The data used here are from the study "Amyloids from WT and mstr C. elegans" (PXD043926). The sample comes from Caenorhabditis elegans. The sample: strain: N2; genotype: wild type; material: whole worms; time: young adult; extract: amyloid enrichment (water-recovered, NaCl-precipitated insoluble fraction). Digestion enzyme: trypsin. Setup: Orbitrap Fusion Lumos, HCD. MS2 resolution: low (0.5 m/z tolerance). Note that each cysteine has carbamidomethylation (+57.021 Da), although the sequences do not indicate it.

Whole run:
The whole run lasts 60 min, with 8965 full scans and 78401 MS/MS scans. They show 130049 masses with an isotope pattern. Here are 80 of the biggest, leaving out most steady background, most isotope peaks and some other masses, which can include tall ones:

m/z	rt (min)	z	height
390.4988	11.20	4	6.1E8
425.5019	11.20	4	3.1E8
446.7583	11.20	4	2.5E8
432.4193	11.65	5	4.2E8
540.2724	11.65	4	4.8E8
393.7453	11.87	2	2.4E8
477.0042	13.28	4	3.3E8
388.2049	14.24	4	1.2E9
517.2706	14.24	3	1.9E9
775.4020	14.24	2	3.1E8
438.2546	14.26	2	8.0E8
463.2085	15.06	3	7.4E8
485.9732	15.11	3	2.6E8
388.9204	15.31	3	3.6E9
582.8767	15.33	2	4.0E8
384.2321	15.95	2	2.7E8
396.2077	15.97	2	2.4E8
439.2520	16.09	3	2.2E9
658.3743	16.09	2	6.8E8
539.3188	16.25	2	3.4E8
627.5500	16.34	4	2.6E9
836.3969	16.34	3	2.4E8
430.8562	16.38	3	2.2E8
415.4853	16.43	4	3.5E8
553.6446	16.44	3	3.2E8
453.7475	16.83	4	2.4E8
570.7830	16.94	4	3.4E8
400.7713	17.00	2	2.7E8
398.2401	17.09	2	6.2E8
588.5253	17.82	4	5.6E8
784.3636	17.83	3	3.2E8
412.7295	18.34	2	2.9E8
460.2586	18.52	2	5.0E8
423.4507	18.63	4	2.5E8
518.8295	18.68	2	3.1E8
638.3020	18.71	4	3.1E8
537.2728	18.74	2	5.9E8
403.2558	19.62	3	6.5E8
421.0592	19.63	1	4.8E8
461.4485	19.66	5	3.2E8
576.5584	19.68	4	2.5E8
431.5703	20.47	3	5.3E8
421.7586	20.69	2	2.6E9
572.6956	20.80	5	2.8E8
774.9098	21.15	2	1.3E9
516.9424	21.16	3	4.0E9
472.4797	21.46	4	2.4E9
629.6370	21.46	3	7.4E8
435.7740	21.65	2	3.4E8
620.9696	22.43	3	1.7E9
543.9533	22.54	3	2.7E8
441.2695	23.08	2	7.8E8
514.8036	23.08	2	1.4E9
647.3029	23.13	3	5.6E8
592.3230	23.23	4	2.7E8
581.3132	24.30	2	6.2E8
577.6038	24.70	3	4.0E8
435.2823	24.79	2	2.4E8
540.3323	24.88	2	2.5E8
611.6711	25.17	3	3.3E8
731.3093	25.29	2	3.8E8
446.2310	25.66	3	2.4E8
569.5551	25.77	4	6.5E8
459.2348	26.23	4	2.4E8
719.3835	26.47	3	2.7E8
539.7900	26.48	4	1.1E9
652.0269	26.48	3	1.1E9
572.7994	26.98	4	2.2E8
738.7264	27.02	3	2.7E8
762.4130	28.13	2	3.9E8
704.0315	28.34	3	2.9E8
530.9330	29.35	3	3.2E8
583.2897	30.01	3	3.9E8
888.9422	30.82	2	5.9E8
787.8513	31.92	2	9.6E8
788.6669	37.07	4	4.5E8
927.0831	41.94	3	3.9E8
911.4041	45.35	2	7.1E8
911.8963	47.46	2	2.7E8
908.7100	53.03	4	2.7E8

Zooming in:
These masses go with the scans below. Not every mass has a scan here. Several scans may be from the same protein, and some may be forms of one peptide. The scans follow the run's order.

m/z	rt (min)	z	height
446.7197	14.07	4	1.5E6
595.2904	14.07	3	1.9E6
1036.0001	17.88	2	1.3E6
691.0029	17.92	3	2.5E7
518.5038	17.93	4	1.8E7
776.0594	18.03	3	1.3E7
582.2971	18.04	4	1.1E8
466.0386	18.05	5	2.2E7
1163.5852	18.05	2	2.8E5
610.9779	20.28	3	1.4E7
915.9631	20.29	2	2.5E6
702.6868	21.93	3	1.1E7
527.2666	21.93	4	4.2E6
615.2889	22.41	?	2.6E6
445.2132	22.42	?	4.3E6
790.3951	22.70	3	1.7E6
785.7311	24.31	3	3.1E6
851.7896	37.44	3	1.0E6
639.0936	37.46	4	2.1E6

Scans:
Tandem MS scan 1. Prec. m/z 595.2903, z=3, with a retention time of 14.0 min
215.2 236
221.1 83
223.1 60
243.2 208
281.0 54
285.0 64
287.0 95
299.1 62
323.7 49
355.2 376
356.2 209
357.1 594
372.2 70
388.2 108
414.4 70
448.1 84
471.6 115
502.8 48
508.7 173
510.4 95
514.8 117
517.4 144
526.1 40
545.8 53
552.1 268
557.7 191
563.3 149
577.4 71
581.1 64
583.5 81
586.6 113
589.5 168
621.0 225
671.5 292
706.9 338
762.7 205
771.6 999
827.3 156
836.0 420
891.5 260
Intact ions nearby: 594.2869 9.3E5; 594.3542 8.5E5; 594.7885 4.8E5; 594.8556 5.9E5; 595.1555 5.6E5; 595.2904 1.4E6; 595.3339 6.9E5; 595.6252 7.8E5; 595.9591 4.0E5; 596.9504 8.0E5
Peaks accounted for: 323.7 [y5^2] | 388.2 [y6^2] | 621.0 [y10^2] | 414.4 [y10^3] | 671.5 [y11^2] | 706.9 [y12^2] | 471.6 [y12^3] | 771.6 [y13^2] | 514.8 [y13^3] | 836.0 [y14^2] | 557.7 [y14^3] | 243.2 [b2] | 372.2 [b3] | 215.2 [a2] | 448.1 [b8^2 or y11^3] | 589.5 [p-H2O^3]
Plausible peptides:
1) LEEATHNVDESERVR (prob. 99%)
Source protein: Tropomyosin isoforms a/b/d/f (lev-11, Q22866)

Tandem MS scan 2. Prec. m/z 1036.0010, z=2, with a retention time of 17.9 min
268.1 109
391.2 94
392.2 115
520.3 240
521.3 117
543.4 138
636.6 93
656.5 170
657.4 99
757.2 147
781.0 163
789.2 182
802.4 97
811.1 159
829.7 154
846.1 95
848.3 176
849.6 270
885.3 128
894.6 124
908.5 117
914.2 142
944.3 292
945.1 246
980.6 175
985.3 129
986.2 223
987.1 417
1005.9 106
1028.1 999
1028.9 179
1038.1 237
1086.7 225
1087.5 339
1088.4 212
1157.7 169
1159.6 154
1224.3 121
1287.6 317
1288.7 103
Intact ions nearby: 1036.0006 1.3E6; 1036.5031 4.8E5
Peaks accounted for: 391.2 [y3] | 520.3 [y4] | 848.3 [y7] | 1157.7 [y10] | 944.3 [y16^2] | 543.4 [b5] | 656.5 [b6] | 1086.7 [b10 or y9]
Plausible peptides:
1) IATEKLEEATHNVDESER (prob. 99%)
Source protein: Tropomyosin isoforms a/b/d/f (lev-11, Q22866)

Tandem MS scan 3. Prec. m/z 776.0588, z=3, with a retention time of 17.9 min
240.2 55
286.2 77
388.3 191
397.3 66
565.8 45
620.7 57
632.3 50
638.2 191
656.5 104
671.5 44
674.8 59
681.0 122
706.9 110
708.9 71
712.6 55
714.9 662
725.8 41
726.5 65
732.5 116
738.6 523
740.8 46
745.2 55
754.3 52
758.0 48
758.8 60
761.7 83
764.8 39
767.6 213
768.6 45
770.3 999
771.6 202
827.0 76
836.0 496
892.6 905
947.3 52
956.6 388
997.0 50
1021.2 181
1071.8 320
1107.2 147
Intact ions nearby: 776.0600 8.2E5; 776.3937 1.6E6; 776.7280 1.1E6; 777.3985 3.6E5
Compared with scan 1, this peptide measures about 542.31 Da heavier. Shared peaks include that scan's y6^2, y10^2, y11^2, y12^2, y13^2 and y14^2. Moved by the same mass, divided by the ion's charge: that scan's y14^3 to 738.6 (y19^3 here).
Peaks accounted for: 388.3 [y6^2] | 620.7 [y10^2] | 671.5 [y11^2] | 706.9 [y12^2] | 771.6 [y13^2] | 836.0 [y14^2] | 892.6 [y15^2] | 956.6 [y16^2] | 1021.2 [y17^2] | 681.0 [y17^3] | 1071.8 [y18^2] | 714.9 [y18^3] | 1107.2 [y19^2] | 738.6 [y19^3] | 286.2 [b3] | 656.5 [b6] | 827.0 [y14-H2O^2] | 732.5 [y19-H2O^3] | 397.3 [b4-H2O] | 638.2 [y16^3 or b6-H2O] | 767.6 [b14-H2O^2 or b7-H2O] | 770.3 [p-H2O^3]
Plausible peptides:
1) IATEKLEEATHNVDESERVR (prob. 99%)
Source protein: Tropomyosin isoforms a/b/d/f (lev-11, Q22866)

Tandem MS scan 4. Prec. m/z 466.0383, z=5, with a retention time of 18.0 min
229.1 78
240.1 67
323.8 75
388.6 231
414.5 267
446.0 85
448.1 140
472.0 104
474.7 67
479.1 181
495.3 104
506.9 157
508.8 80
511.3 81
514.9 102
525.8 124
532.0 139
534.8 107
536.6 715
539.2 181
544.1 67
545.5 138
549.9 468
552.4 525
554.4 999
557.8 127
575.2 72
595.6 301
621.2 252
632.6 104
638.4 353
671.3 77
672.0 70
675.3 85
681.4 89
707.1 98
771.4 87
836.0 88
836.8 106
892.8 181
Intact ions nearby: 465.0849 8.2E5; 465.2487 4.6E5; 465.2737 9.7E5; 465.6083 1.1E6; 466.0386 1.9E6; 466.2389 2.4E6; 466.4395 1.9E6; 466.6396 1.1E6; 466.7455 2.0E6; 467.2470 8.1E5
The same neutral mass as scan 3, at another charge and at about the same time. Recurring here: that scan's y10^2, y11^2, y12^2, y13^2, y14^2, y15^2 and y17^3.
Peaks accounted for: 323.8 [y5^2] | 495.3 [y8^2] | 552.4 [y9^2] | 621.2 [y10^2] | 414.5 [y10^3] | 671.3 [y11^2] | 448.1 [y11^3] | 707.1 [y12^2] | 771.4 [y13^2] | 514.9 [y13^3] | 836.0 [y14^2] | 557.8 [y14^3] | 892.8 [y15^2] | 595.6 [y15^3] | 681.4 [y17^3] | 544.1 [b10^2] | 534.8 [b10-H2O^2] | 638.4 [b6-H2O or y16^3]
Plausible peptides:
1) IATEKLEEATHNVDESERVR (prob. 99%)
Source protein: Tropomyosin isoforms a/b/d/f (lev-11, Q22866)

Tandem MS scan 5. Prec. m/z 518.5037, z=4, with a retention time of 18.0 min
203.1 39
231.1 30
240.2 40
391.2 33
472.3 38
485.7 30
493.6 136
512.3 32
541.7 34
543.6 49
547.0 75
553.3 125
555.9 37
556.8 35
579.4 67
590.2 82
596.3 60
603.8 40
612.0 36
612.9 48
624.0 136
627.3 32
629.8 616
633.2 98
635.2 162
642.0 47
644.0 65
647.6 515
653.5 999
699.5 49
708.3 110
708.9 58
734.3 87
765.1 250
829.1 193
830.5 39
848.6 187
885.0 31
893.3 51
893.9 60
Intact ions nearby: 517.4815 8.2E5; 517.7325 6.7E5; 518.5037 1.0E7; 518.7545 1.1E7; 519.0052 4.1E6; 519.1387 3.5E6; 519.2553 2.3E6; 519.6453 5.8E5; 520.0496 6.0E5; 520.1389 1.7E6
Against scan 3, this peptide measures about 255.17 Da lighter. Moved by the same mass, divided by the ion's charge: that scan's y12^2 to 579.4 (y10^2 here), y13^2 to 644.0 (y11^2 here), y14^2 to 708.3 (y12^2 here), y15^2 to 765.1 (y13^2 here), y16^2 to 829.1 (y14^2 here).
Peaks accounted for: 391.2 [y3] | 635.2 [y5] | 734.3 [y6] | 848.6 [y7] | 579.4 [y10^2] | 644.0 [y11^2] | 708.3 [y12^2] | 765.1 [y13^2] | 829.1 [y14^2] | 553.3 [y14^3] | 629.8 [y16^3] | 653.5 [y17^3] | 633.2 [b17^3] | 830.5 [y7-H2O] | 647.6 [y17-H2O^3] | 493.6 [b9^2 or y8^2] | 590.2 [b16^3 or y15-H2O^3] | 624.0 [y16-H2O^3 or y16-NH3^3]
Plausible peptides:
1) IATEKLEEATHNVDESER (prob. 99%)
Source protein: Tropomyosin isoforms a/b/d/f (lev-11, Q22866)

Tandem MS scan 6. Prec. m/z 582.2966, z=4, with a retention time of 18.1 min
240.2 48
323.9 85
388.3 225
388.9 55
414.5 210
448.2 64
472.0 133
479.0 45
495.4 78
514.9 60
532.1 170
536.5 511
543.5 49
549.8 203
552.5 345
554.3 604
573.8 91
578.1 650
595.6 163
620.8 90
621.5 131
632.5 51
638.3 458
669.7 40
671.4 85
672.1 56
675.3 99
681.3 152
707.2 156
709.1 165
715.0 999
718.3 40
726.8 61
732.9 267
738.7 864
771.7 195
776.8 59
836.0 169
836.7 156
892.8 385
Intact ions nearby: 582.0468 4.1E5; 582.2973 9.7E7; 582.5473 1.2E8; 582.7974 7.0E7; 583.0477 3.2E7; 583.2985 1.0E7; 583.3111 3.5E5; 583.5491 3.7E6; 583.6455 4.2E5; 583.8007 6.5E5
Same neutral mass as scan 4, in a different charge state and at about the same time. Shared peaks include that scan's y11^3, y12^2, y13^2, y13^3, y14^2, y15^2, y15^3 and y17^3.
Peaks accounted for: 323.9 [y5^2] | 388.3 [y6^2] | 495.4 [y8^2] | 552.5 [y9^2] | 620.8 [y10^2] | 414.5 [y10^3] | 671.4 [y11^2] | 448.2 [y11^3] | 707.2 [y12^2] | 472.0 [y12^3] | 771.7 [y13^2] | 514.9 [y13^3] | 836.0 [y14^2] | 892.8 [y15^2] | 595.6 [y15^3] | 681.3 [y17^3] | 715.0 [y18^3] | 738.7 [y19^3] | 669.7 [b12^2] | 776.8 [b14^2] | 638.3 [y16^3 or b6-H2O] | 578.1 [p-H2O^4]
Plausible peptides:
1) IATEKLEEATHNVDESERVR (prob. 99%)
Source protein: Tropomyosin isoforms a/b/d/f (lev-11, Q22866)

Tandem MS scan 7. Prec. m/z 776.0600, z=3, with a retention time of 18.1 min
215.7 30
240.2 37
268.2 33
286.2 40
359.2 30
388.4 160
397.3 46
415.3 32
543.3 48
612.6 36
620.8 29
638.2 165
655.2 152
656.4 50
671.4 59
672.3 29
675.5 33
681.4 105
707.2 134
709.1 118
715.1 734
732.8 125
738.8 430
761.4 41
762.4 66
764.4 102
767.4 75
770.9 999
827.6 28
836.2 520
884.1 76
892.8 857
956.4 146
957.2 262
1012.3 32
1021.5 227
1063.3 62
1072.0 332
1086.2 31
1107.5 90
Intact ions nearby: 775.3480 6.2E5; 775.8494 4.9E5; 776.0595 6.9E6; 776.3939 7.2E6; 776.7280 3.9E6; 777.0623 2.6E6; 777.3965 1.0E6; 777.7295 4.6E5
The same neutral mass as scan 6, in a different charge state and at about the same time. The peaks in common include that scan's y10^2, y11^2, y12^2, y14^2, y15^2, y17^3, y18^3 and y19^3.
Peaks accounted for: 215.7 [y3^2] | 388.4 [y6^2] | 620.8 [y10^2] | 671.4 [y11^2] | 707.2 [y12^2] | 836.2 [y14^2] | 892.8 [y15^2] | 956.4 [y16^2] | 1021.5 [y17^2] | 681.4 [y17^3] | 1072.0 [y18^2] | 715.1 [y18^3] | 1107.5 [y19^2] | 738.8 [y19^3] | 286.2 [b3] | 415.3 [b4] | 543.3 [b5] | 762.4 [y13-H2O^2] | 268.2 [b3-H2O] | 397.3 [b4-H2O] | 638.2 [y16^3 or b6-H2O]
Plausible peptides:
1) IATEKLEEATHNVDESERVR (prob. 99%)
Source protein: Tropomyosin isoforms a/b/d/f (lev-11, Q22866)

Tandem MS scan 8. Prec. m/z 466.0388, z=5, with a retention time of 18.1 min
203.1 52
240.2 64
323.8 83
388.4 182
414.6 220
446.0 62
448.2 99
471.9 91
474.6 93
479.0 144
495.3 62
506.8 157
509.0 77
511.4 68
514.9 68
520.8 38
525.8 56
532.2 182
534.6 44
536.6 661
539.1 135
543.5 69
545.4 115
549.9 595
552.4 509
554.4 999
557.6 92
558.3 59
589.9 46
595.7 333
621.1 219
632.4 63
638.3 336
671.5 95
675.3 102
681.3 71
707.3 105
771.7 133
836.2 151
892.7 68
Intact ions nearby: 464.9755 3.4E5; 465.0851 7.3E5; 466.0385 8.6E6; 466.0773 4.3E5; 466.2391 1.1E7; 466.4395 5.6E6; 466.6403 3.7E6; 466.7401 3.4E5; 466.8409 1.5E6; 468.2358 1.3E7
Same neutral mass as scan 6, at another charge and at about the same time. Shared peaks include that scan's y12^2, y12^3, y13^2, y13^3, y14^2, y15^2, y15^3 and y17^3.
Peaks accounted for: 323.8 [y5^2] | 388.4 [y6^2] | 446.0 [y7^2] | 495.3 [y8^2] | 552.4 [y9^2] | 621.1 [y10^2] | 414.6 [y10^3] | 671.5 [y11^2] | 448.2 [y11^3] | 707.3 [y12^2] | 471.9 [y12^3] | 771.7 [y13^2] | 514.9 [y13^3] | 836.2 [y14^2] | 557.6 [y14^3] | 892.7 [y15^2] | 595.7 [y15^3] | 681.3 [y17^3] | 638.3 [y16^3 or b6-H2O]
Plausible peptides:
1) IATEKLEEATHNVDESERVR (prob. 99%)
Source protein: Tropomyosin isoforms a/b/d/f (lev-11, Q22866)

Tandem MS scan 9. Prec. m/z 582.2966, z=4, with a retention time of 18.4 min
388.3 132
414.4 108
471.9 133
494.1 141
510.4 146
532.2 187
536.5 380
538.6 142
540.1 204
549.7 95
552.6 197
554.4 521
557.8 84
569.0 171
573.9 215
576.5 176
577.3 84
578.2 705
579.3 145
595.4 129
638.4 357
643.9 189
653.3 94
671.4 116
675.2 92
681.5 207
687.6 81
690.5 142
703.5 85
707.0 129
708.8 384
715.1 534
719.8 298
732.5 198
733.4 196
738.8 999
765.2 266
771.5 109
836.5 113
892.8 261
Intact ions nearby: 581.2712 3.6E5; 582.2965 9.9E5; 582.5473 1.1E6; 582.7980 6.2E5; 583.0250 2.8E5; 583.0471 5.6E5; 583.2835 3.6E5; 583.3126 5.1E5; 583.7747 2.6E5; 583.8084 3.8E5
Same precursor as scan 6 and at about the same time. Shared peaks include scan 6's y11^2, y12^2, y13^2, y15^2, y18^3 and y19^3.
Peaks accounted for: 671.4 [y11^2] | 707.0 [y12^2] | 771.5 [y13^2] | 892.8 [y15^2] | 715.1 [y18^3] | 738.8 [y19^3] | 638.4 [b6-H2O or y16^3] | 578.2 [p-H2O^4]
Plausible peptides:
1) IATEKLEEATHNVDESERVR (prob. 99%)
Source protein: Tropomyosin isoforms a/b/d/f (lev-11, Q22866)

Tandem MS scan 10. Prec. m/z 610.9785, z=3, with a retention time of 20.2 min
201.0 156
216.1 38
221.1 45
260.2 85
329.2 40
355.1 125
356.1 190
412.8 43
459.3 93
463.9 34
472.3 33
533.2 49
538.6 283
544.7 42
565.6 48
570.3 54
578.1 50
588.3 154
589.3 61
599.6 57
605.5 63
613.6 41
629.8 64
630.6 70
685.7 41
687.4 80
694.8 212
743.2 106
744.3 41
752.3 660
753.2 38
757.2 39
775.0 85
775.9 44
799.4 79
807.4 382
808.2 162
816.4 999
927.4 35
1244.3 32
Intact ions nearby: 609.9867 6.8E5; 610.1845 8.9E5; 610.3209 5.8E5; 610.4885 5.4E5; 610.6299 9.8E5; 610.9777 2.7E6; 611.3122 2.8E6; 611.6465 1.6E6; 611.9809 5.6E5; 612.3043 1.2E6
Peaks accounted for: 260.2 [y2] | 459.3 [y4] | 588.3 [y5] | 687.4 [y6] | 565.6 [y10^2] | 629.8 [y11^2] | 694.8 [y12^2] | 752.3 [y13^2] | 816.4 [y14^2] | 201.0 [b2] | 329.2 [b3] | 570.3 [y5-H2O] | 538.6 [y14-H2O^3 or y14-NH3^3] | 743.2 [y13-H2O^2 or y13-NH3^2] | 589.3 [y5 13C]
Plausible peptides:
1) SLQDEERANTVEAQLK (prob. 99%)
Source protein: Tropomyosin isoforms a/b/d/f (lev-11, Q22866)

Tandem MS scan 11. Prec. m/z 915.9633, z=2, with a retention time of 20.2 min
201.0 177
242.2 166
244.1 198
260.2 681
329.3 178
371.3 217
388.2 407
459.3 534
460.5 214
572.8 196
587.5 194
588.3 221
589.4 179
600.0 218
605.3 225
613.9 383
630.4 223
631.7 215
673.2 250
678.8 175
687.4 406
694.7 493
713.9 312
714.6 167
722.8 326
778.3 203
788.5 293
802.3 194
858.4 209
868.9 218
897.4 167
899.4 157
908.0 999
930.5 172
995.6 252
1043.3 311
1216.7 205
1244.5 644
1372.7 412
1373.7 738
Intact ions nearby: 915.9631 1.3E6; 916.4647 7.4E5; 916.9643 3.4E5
Same neutral mass as scan 10, in a different charge state and at about the same time. The peaks in common include scan 10's b2, b3, y2, y4, y5, y6 and y12^2.
Peaks accounted for: 260.2 [y2] | 388.2 [y3] | 459.3 [y4] | 588.3 [y5] | 687.4 [y6] | 788.5 [y7] | 694.7 [y12^2] | 201.0 [b2] | 329.3 [b3] | 858.4 [b7] | 572.8 [b10^2] | 1372.7 [b12] | 722.8 [b13^2] | 242.2 [y2-H2O] | 371.3 [y3-NH3]
Plausible peptides:
1) SLQDEERANTVEAQLK (prob. 99%)
Source protein: Tropomyosin isoforms a/b/d/f (lev-11, Q22866)

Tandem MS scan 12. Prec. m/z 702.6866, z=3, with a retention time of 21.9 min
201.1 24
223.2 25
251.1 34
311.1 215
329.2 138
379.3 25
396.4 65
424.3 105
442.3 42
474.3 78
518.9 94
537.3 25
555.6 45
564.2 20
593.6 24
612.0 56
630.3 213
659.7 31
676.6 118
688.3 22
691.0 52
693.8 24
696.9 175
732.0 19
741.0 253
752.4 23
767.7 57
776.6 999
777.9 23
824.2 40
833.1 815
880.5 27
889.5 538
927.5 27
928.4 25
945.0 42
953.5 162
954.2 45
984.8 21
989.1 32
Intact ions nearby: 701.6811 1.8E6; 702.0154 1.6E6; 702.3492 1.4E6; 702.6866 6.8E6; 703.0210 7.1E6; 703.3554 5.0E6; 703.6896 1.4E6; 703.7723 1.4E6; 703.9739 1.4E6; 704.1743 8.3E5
Peaks accounted for: 474.3 [y4] | 752.4 [y6] | 880.5 [y7] | 518.9 [y8^2] | 612.0 [y10^2] | 676.6 [y11^2] | 741.0 [y12^2] | 776.6 [y13^2] | 833.1 [y14^2] | 889.5 [y15^2] | 953.5 [y16^2] | 989.1 [y17^2] | 201.1 [b2] | 329.2 [b3] | 442.3 [b4] | 630.3 [y16-H2O^3] | 311.1 [b3-H2O] | 424.3 [b4-H2O] | 537.3 [b5-H2O] | 696.9 [p-H2O^3]
Plausible peptides:
1) EAQLLAEEADRKYDEVAR (prob. 99%)
Source protein: Tropomyosin isoforms a/b/d/f (lev-11, Q22866)

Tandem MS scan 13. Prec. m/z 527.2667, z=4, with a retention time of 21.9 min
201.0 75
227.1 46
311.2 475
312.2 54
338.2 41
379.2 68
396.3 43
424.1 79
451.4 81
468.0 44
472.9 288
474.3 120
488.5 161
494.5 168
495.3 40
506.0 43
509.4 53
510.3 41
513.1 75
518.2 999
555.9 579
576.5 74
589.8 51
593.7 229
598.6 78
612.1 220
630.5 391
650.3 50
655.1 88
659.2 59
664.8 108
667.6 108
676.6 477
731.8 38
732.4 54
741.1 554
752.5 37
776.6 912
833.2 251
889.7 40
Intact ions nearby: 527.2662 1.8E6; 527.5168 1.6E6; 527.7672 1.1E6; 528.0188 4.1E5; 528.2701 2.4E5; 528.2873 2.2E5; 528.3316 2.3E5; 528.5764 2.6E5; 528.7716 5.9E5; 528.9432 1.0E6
The same neutral mass as scan 12, in a different charge state and at about the same time. The peaks in common include scan 12's y4, y6, y10^2, y11^2, y12^2, y13^2, y14^2 and y15^2.
Peaks accounted for: 474.3 [y4] | 752.5 [y6] | 576.5 [y9^2] | 612.1 [y10^2] | 676.6 [y11^2] | 451.4 [y11^3] | 741.1 [y12^2] | 494.5 [y12^3] | 776.6 [y13^2] | 518.2 [y13^3] | 833.2 [y14^2] | 555.9 [y14^3] | 889.7 [y15^2] | 593.7 [y15^3] | 201.0 [b2] | 667.6 [y11-H2O^2] | 488.5 [y12-H2O^3] | 311.2 [b3-H2O] | 424.1 [b4-H2O]
Plausible peptides:
1) EAQLLAEEADRKYDEVAR (prob. 99%)
Source protein: Tropomyosin isoforms a/b/d/f (lev-11, Q22866)

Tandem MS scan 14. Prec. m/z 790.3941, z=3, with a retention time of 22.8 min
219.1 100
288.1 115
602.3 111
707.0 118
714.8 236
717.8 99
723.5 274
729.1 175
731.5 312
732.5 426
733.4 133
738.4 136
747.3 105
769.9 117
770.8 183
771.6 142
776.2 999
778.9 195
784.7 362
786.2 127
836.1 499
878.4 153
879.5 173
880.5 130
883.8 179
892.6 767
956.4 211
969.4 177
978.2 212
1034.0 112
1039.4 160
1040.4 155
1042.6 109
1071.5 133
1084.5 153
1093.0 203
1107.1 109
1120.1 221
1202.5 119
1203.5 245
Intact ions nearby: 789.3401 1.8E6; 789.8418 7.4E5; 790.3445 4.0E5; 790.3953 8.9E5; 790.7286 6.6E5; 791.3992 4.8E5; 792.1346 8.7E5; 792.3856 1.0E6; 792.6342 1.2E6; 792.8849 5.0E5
Peaks accounted for: 707.0 [y12^2] | 836.1 [y14^2] | 892.6 [y15^2] | 978.2 [y16^2] | 1042.6 [y17^2] | 1093.0 [y18^2] | 729.1 [y18^3] | 732.5 [b19^3] | 731.5 [b13-H2O^2] | 784.7 [p-H2O^3]
Plausible peptides:
1) IATEK[Carbamyl]LEEATHNVDESERVR (prob. 35%)
2) something else (prob. 65%)
Source protein: Tropomyosin isoforms a/b/d/f (lev-11, Q22866), if the peptide is right

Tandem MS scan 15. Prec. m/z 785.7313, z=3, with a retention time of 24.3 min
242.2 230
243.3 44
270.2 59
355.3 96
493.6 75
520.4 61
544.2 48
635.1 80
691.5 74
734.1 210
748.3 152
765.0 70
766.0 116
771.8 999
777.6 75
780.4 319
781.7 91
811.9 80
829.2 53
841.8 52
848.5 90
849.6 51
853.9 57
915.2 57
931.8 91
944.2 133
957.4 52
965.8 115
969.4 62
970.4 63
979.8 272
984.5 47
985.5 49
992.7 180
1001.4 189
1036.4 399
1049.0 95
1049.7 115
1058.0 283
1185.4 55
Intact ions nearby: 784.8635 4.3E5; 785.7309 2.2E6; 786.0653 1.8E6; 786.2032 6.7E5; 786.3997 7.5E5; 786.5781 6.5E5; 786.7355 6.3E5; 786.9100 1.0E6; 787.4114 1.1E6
Relative to scan 5, the neutral mass is about 284.19 Da heavier. Recurring here: scan 5's y6, y7 and y13^2. Moved by the same mass, divided by the ion's charge: scan 5's y17^3 to 748.3 (y19^3 here).
Peaks accounted for: 520.4 [y4] | 734.1 [y6] | 848.5 [y7] | 985.5 [y8] | 765.0 [y13^2] | 915.2 [y15^2] | 965.8 [y16^2] | 1001.4 [y17^2] | 1058.0 [y18^2] | 748.3 [y19^3] | 242.2 [b2] | 355.3 [b3] | 811.9 [b14^2] | 849.6 [y7 13C]
Plausible peptides:
1) LKIATEK[Carbamyl]LEEATHNVDESER (prob. 65%)
2) LK[Carbamyl]IATEKLEEATHNVDESER (prob. 15%)
3) something else (prob. 20%)
Too few site-determining ions to place the modification firmly.
Source protein: Tropomyosin isoforms a/b/d/f (lev-11, Q22866), if the peptide is right

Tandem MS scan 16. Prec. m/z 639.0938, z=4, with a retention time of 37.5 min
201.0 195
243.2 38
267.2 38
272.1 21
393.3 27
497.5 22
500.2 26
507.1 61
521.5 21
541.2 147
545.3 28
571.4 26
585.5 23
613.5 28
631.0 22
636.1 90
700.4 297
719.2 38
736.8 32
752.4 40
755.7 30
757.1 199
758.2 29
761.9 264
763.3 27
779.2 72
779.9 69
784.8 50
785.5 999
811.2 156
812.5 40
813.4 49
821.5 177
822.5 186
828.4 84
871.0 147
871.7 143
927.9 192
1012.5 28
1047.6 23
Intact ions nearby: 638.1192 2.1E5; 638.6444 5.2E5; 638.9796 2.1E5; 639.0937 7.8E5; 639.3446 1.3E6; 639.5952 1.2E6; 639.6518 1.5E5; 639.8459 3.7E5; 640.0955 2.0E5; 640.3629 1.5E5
Peaks accounted for: 545.3 [y5] | 1012.5 [y9] | 571.4 [y10^2] | 636.1 [y11^2] | 757.1 [y13^2] | 821.5 [y14^2] | 871.0 [y15^2] | 927.9 [y16^2] | 201.0 [b2] | 272.1 [b3] | 813.4 [b8] | 521.5 [b10^2] | 243.2 [y2-NH3] | 700.4 [b7 or y12^2] | 785.5 [y21^3 or a8] | 822.5 [y22-H2O^3 or y22-NH3^3]
Plausible peptides:
1) AEAGENKIVELEEELRVVGNNLK (prob. 99%)
Source protein: Tropomyosin isoforms a/b/d/f (lev-11, Q22866)

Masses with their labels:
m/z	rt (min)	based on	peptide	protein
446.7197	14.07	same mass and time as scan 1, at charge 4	LEEATHNVDESERVR	lev-11
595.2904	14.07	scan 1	LEEATHNVDESERVR	lev-11
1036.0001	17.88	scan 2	IATEKLEEATHNVDESER	lev-11
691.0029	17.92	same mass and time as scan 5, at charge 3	IATEKLEEATHNVDESER	lev-11
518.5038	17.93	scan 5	IATEKLEEATHNVDESER	lev-11
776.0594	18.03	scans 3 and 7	IATEKLEEATHNVDESERVR	lev-11
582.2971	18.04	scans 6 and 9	IATEKLEEATHNVDESERVR	lev-11
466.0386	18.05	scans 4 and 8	IATEKLEEATHNVDESERVR	lev-11
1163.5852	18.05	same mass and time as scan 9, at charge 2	IATEKLEEATHNVDESERVR	lev-11
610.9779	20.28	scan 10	SLQDEERANTVEAQLK	lev-11
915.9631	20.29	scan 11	SLQDEERANTVEAQLK	lev-11
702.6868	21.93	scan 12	EAQLLAEEADRKYDEVAR	lev-11
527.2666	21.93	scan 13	EAQLLAEEADRKYDEVAR	lev-11
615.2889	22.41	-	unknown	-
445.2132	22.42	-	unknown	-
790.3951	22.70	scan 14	IATEK[Carbamyl]LEEATHNVDESERVR (only a guess)	lev-11, if the peptide is right
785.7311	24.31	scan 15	LKIATEK[Carbamyl]LEEATHNVDESER (uncertain)	lev-11, if the peptide is right
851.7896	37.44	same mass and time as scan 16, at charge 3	AEAGENKIVELEEELRVVGNNLK	lev-11
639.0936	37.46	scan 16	AEAGENKIVELEEELRVVGNNLK	lev-11

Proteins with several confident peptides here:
- Scans 1, 2, 3, 4, 5, 6, 7, 8, 9, 10, 11, 12, 13 and 16: 6 peptides of Tropomyosin isoforms a/b/d/f (lev-11, Q22866). These scans cover residues 108-127, 134-167 and 183-205 of its 284 residues. Scans 14 and 15 may belong here too.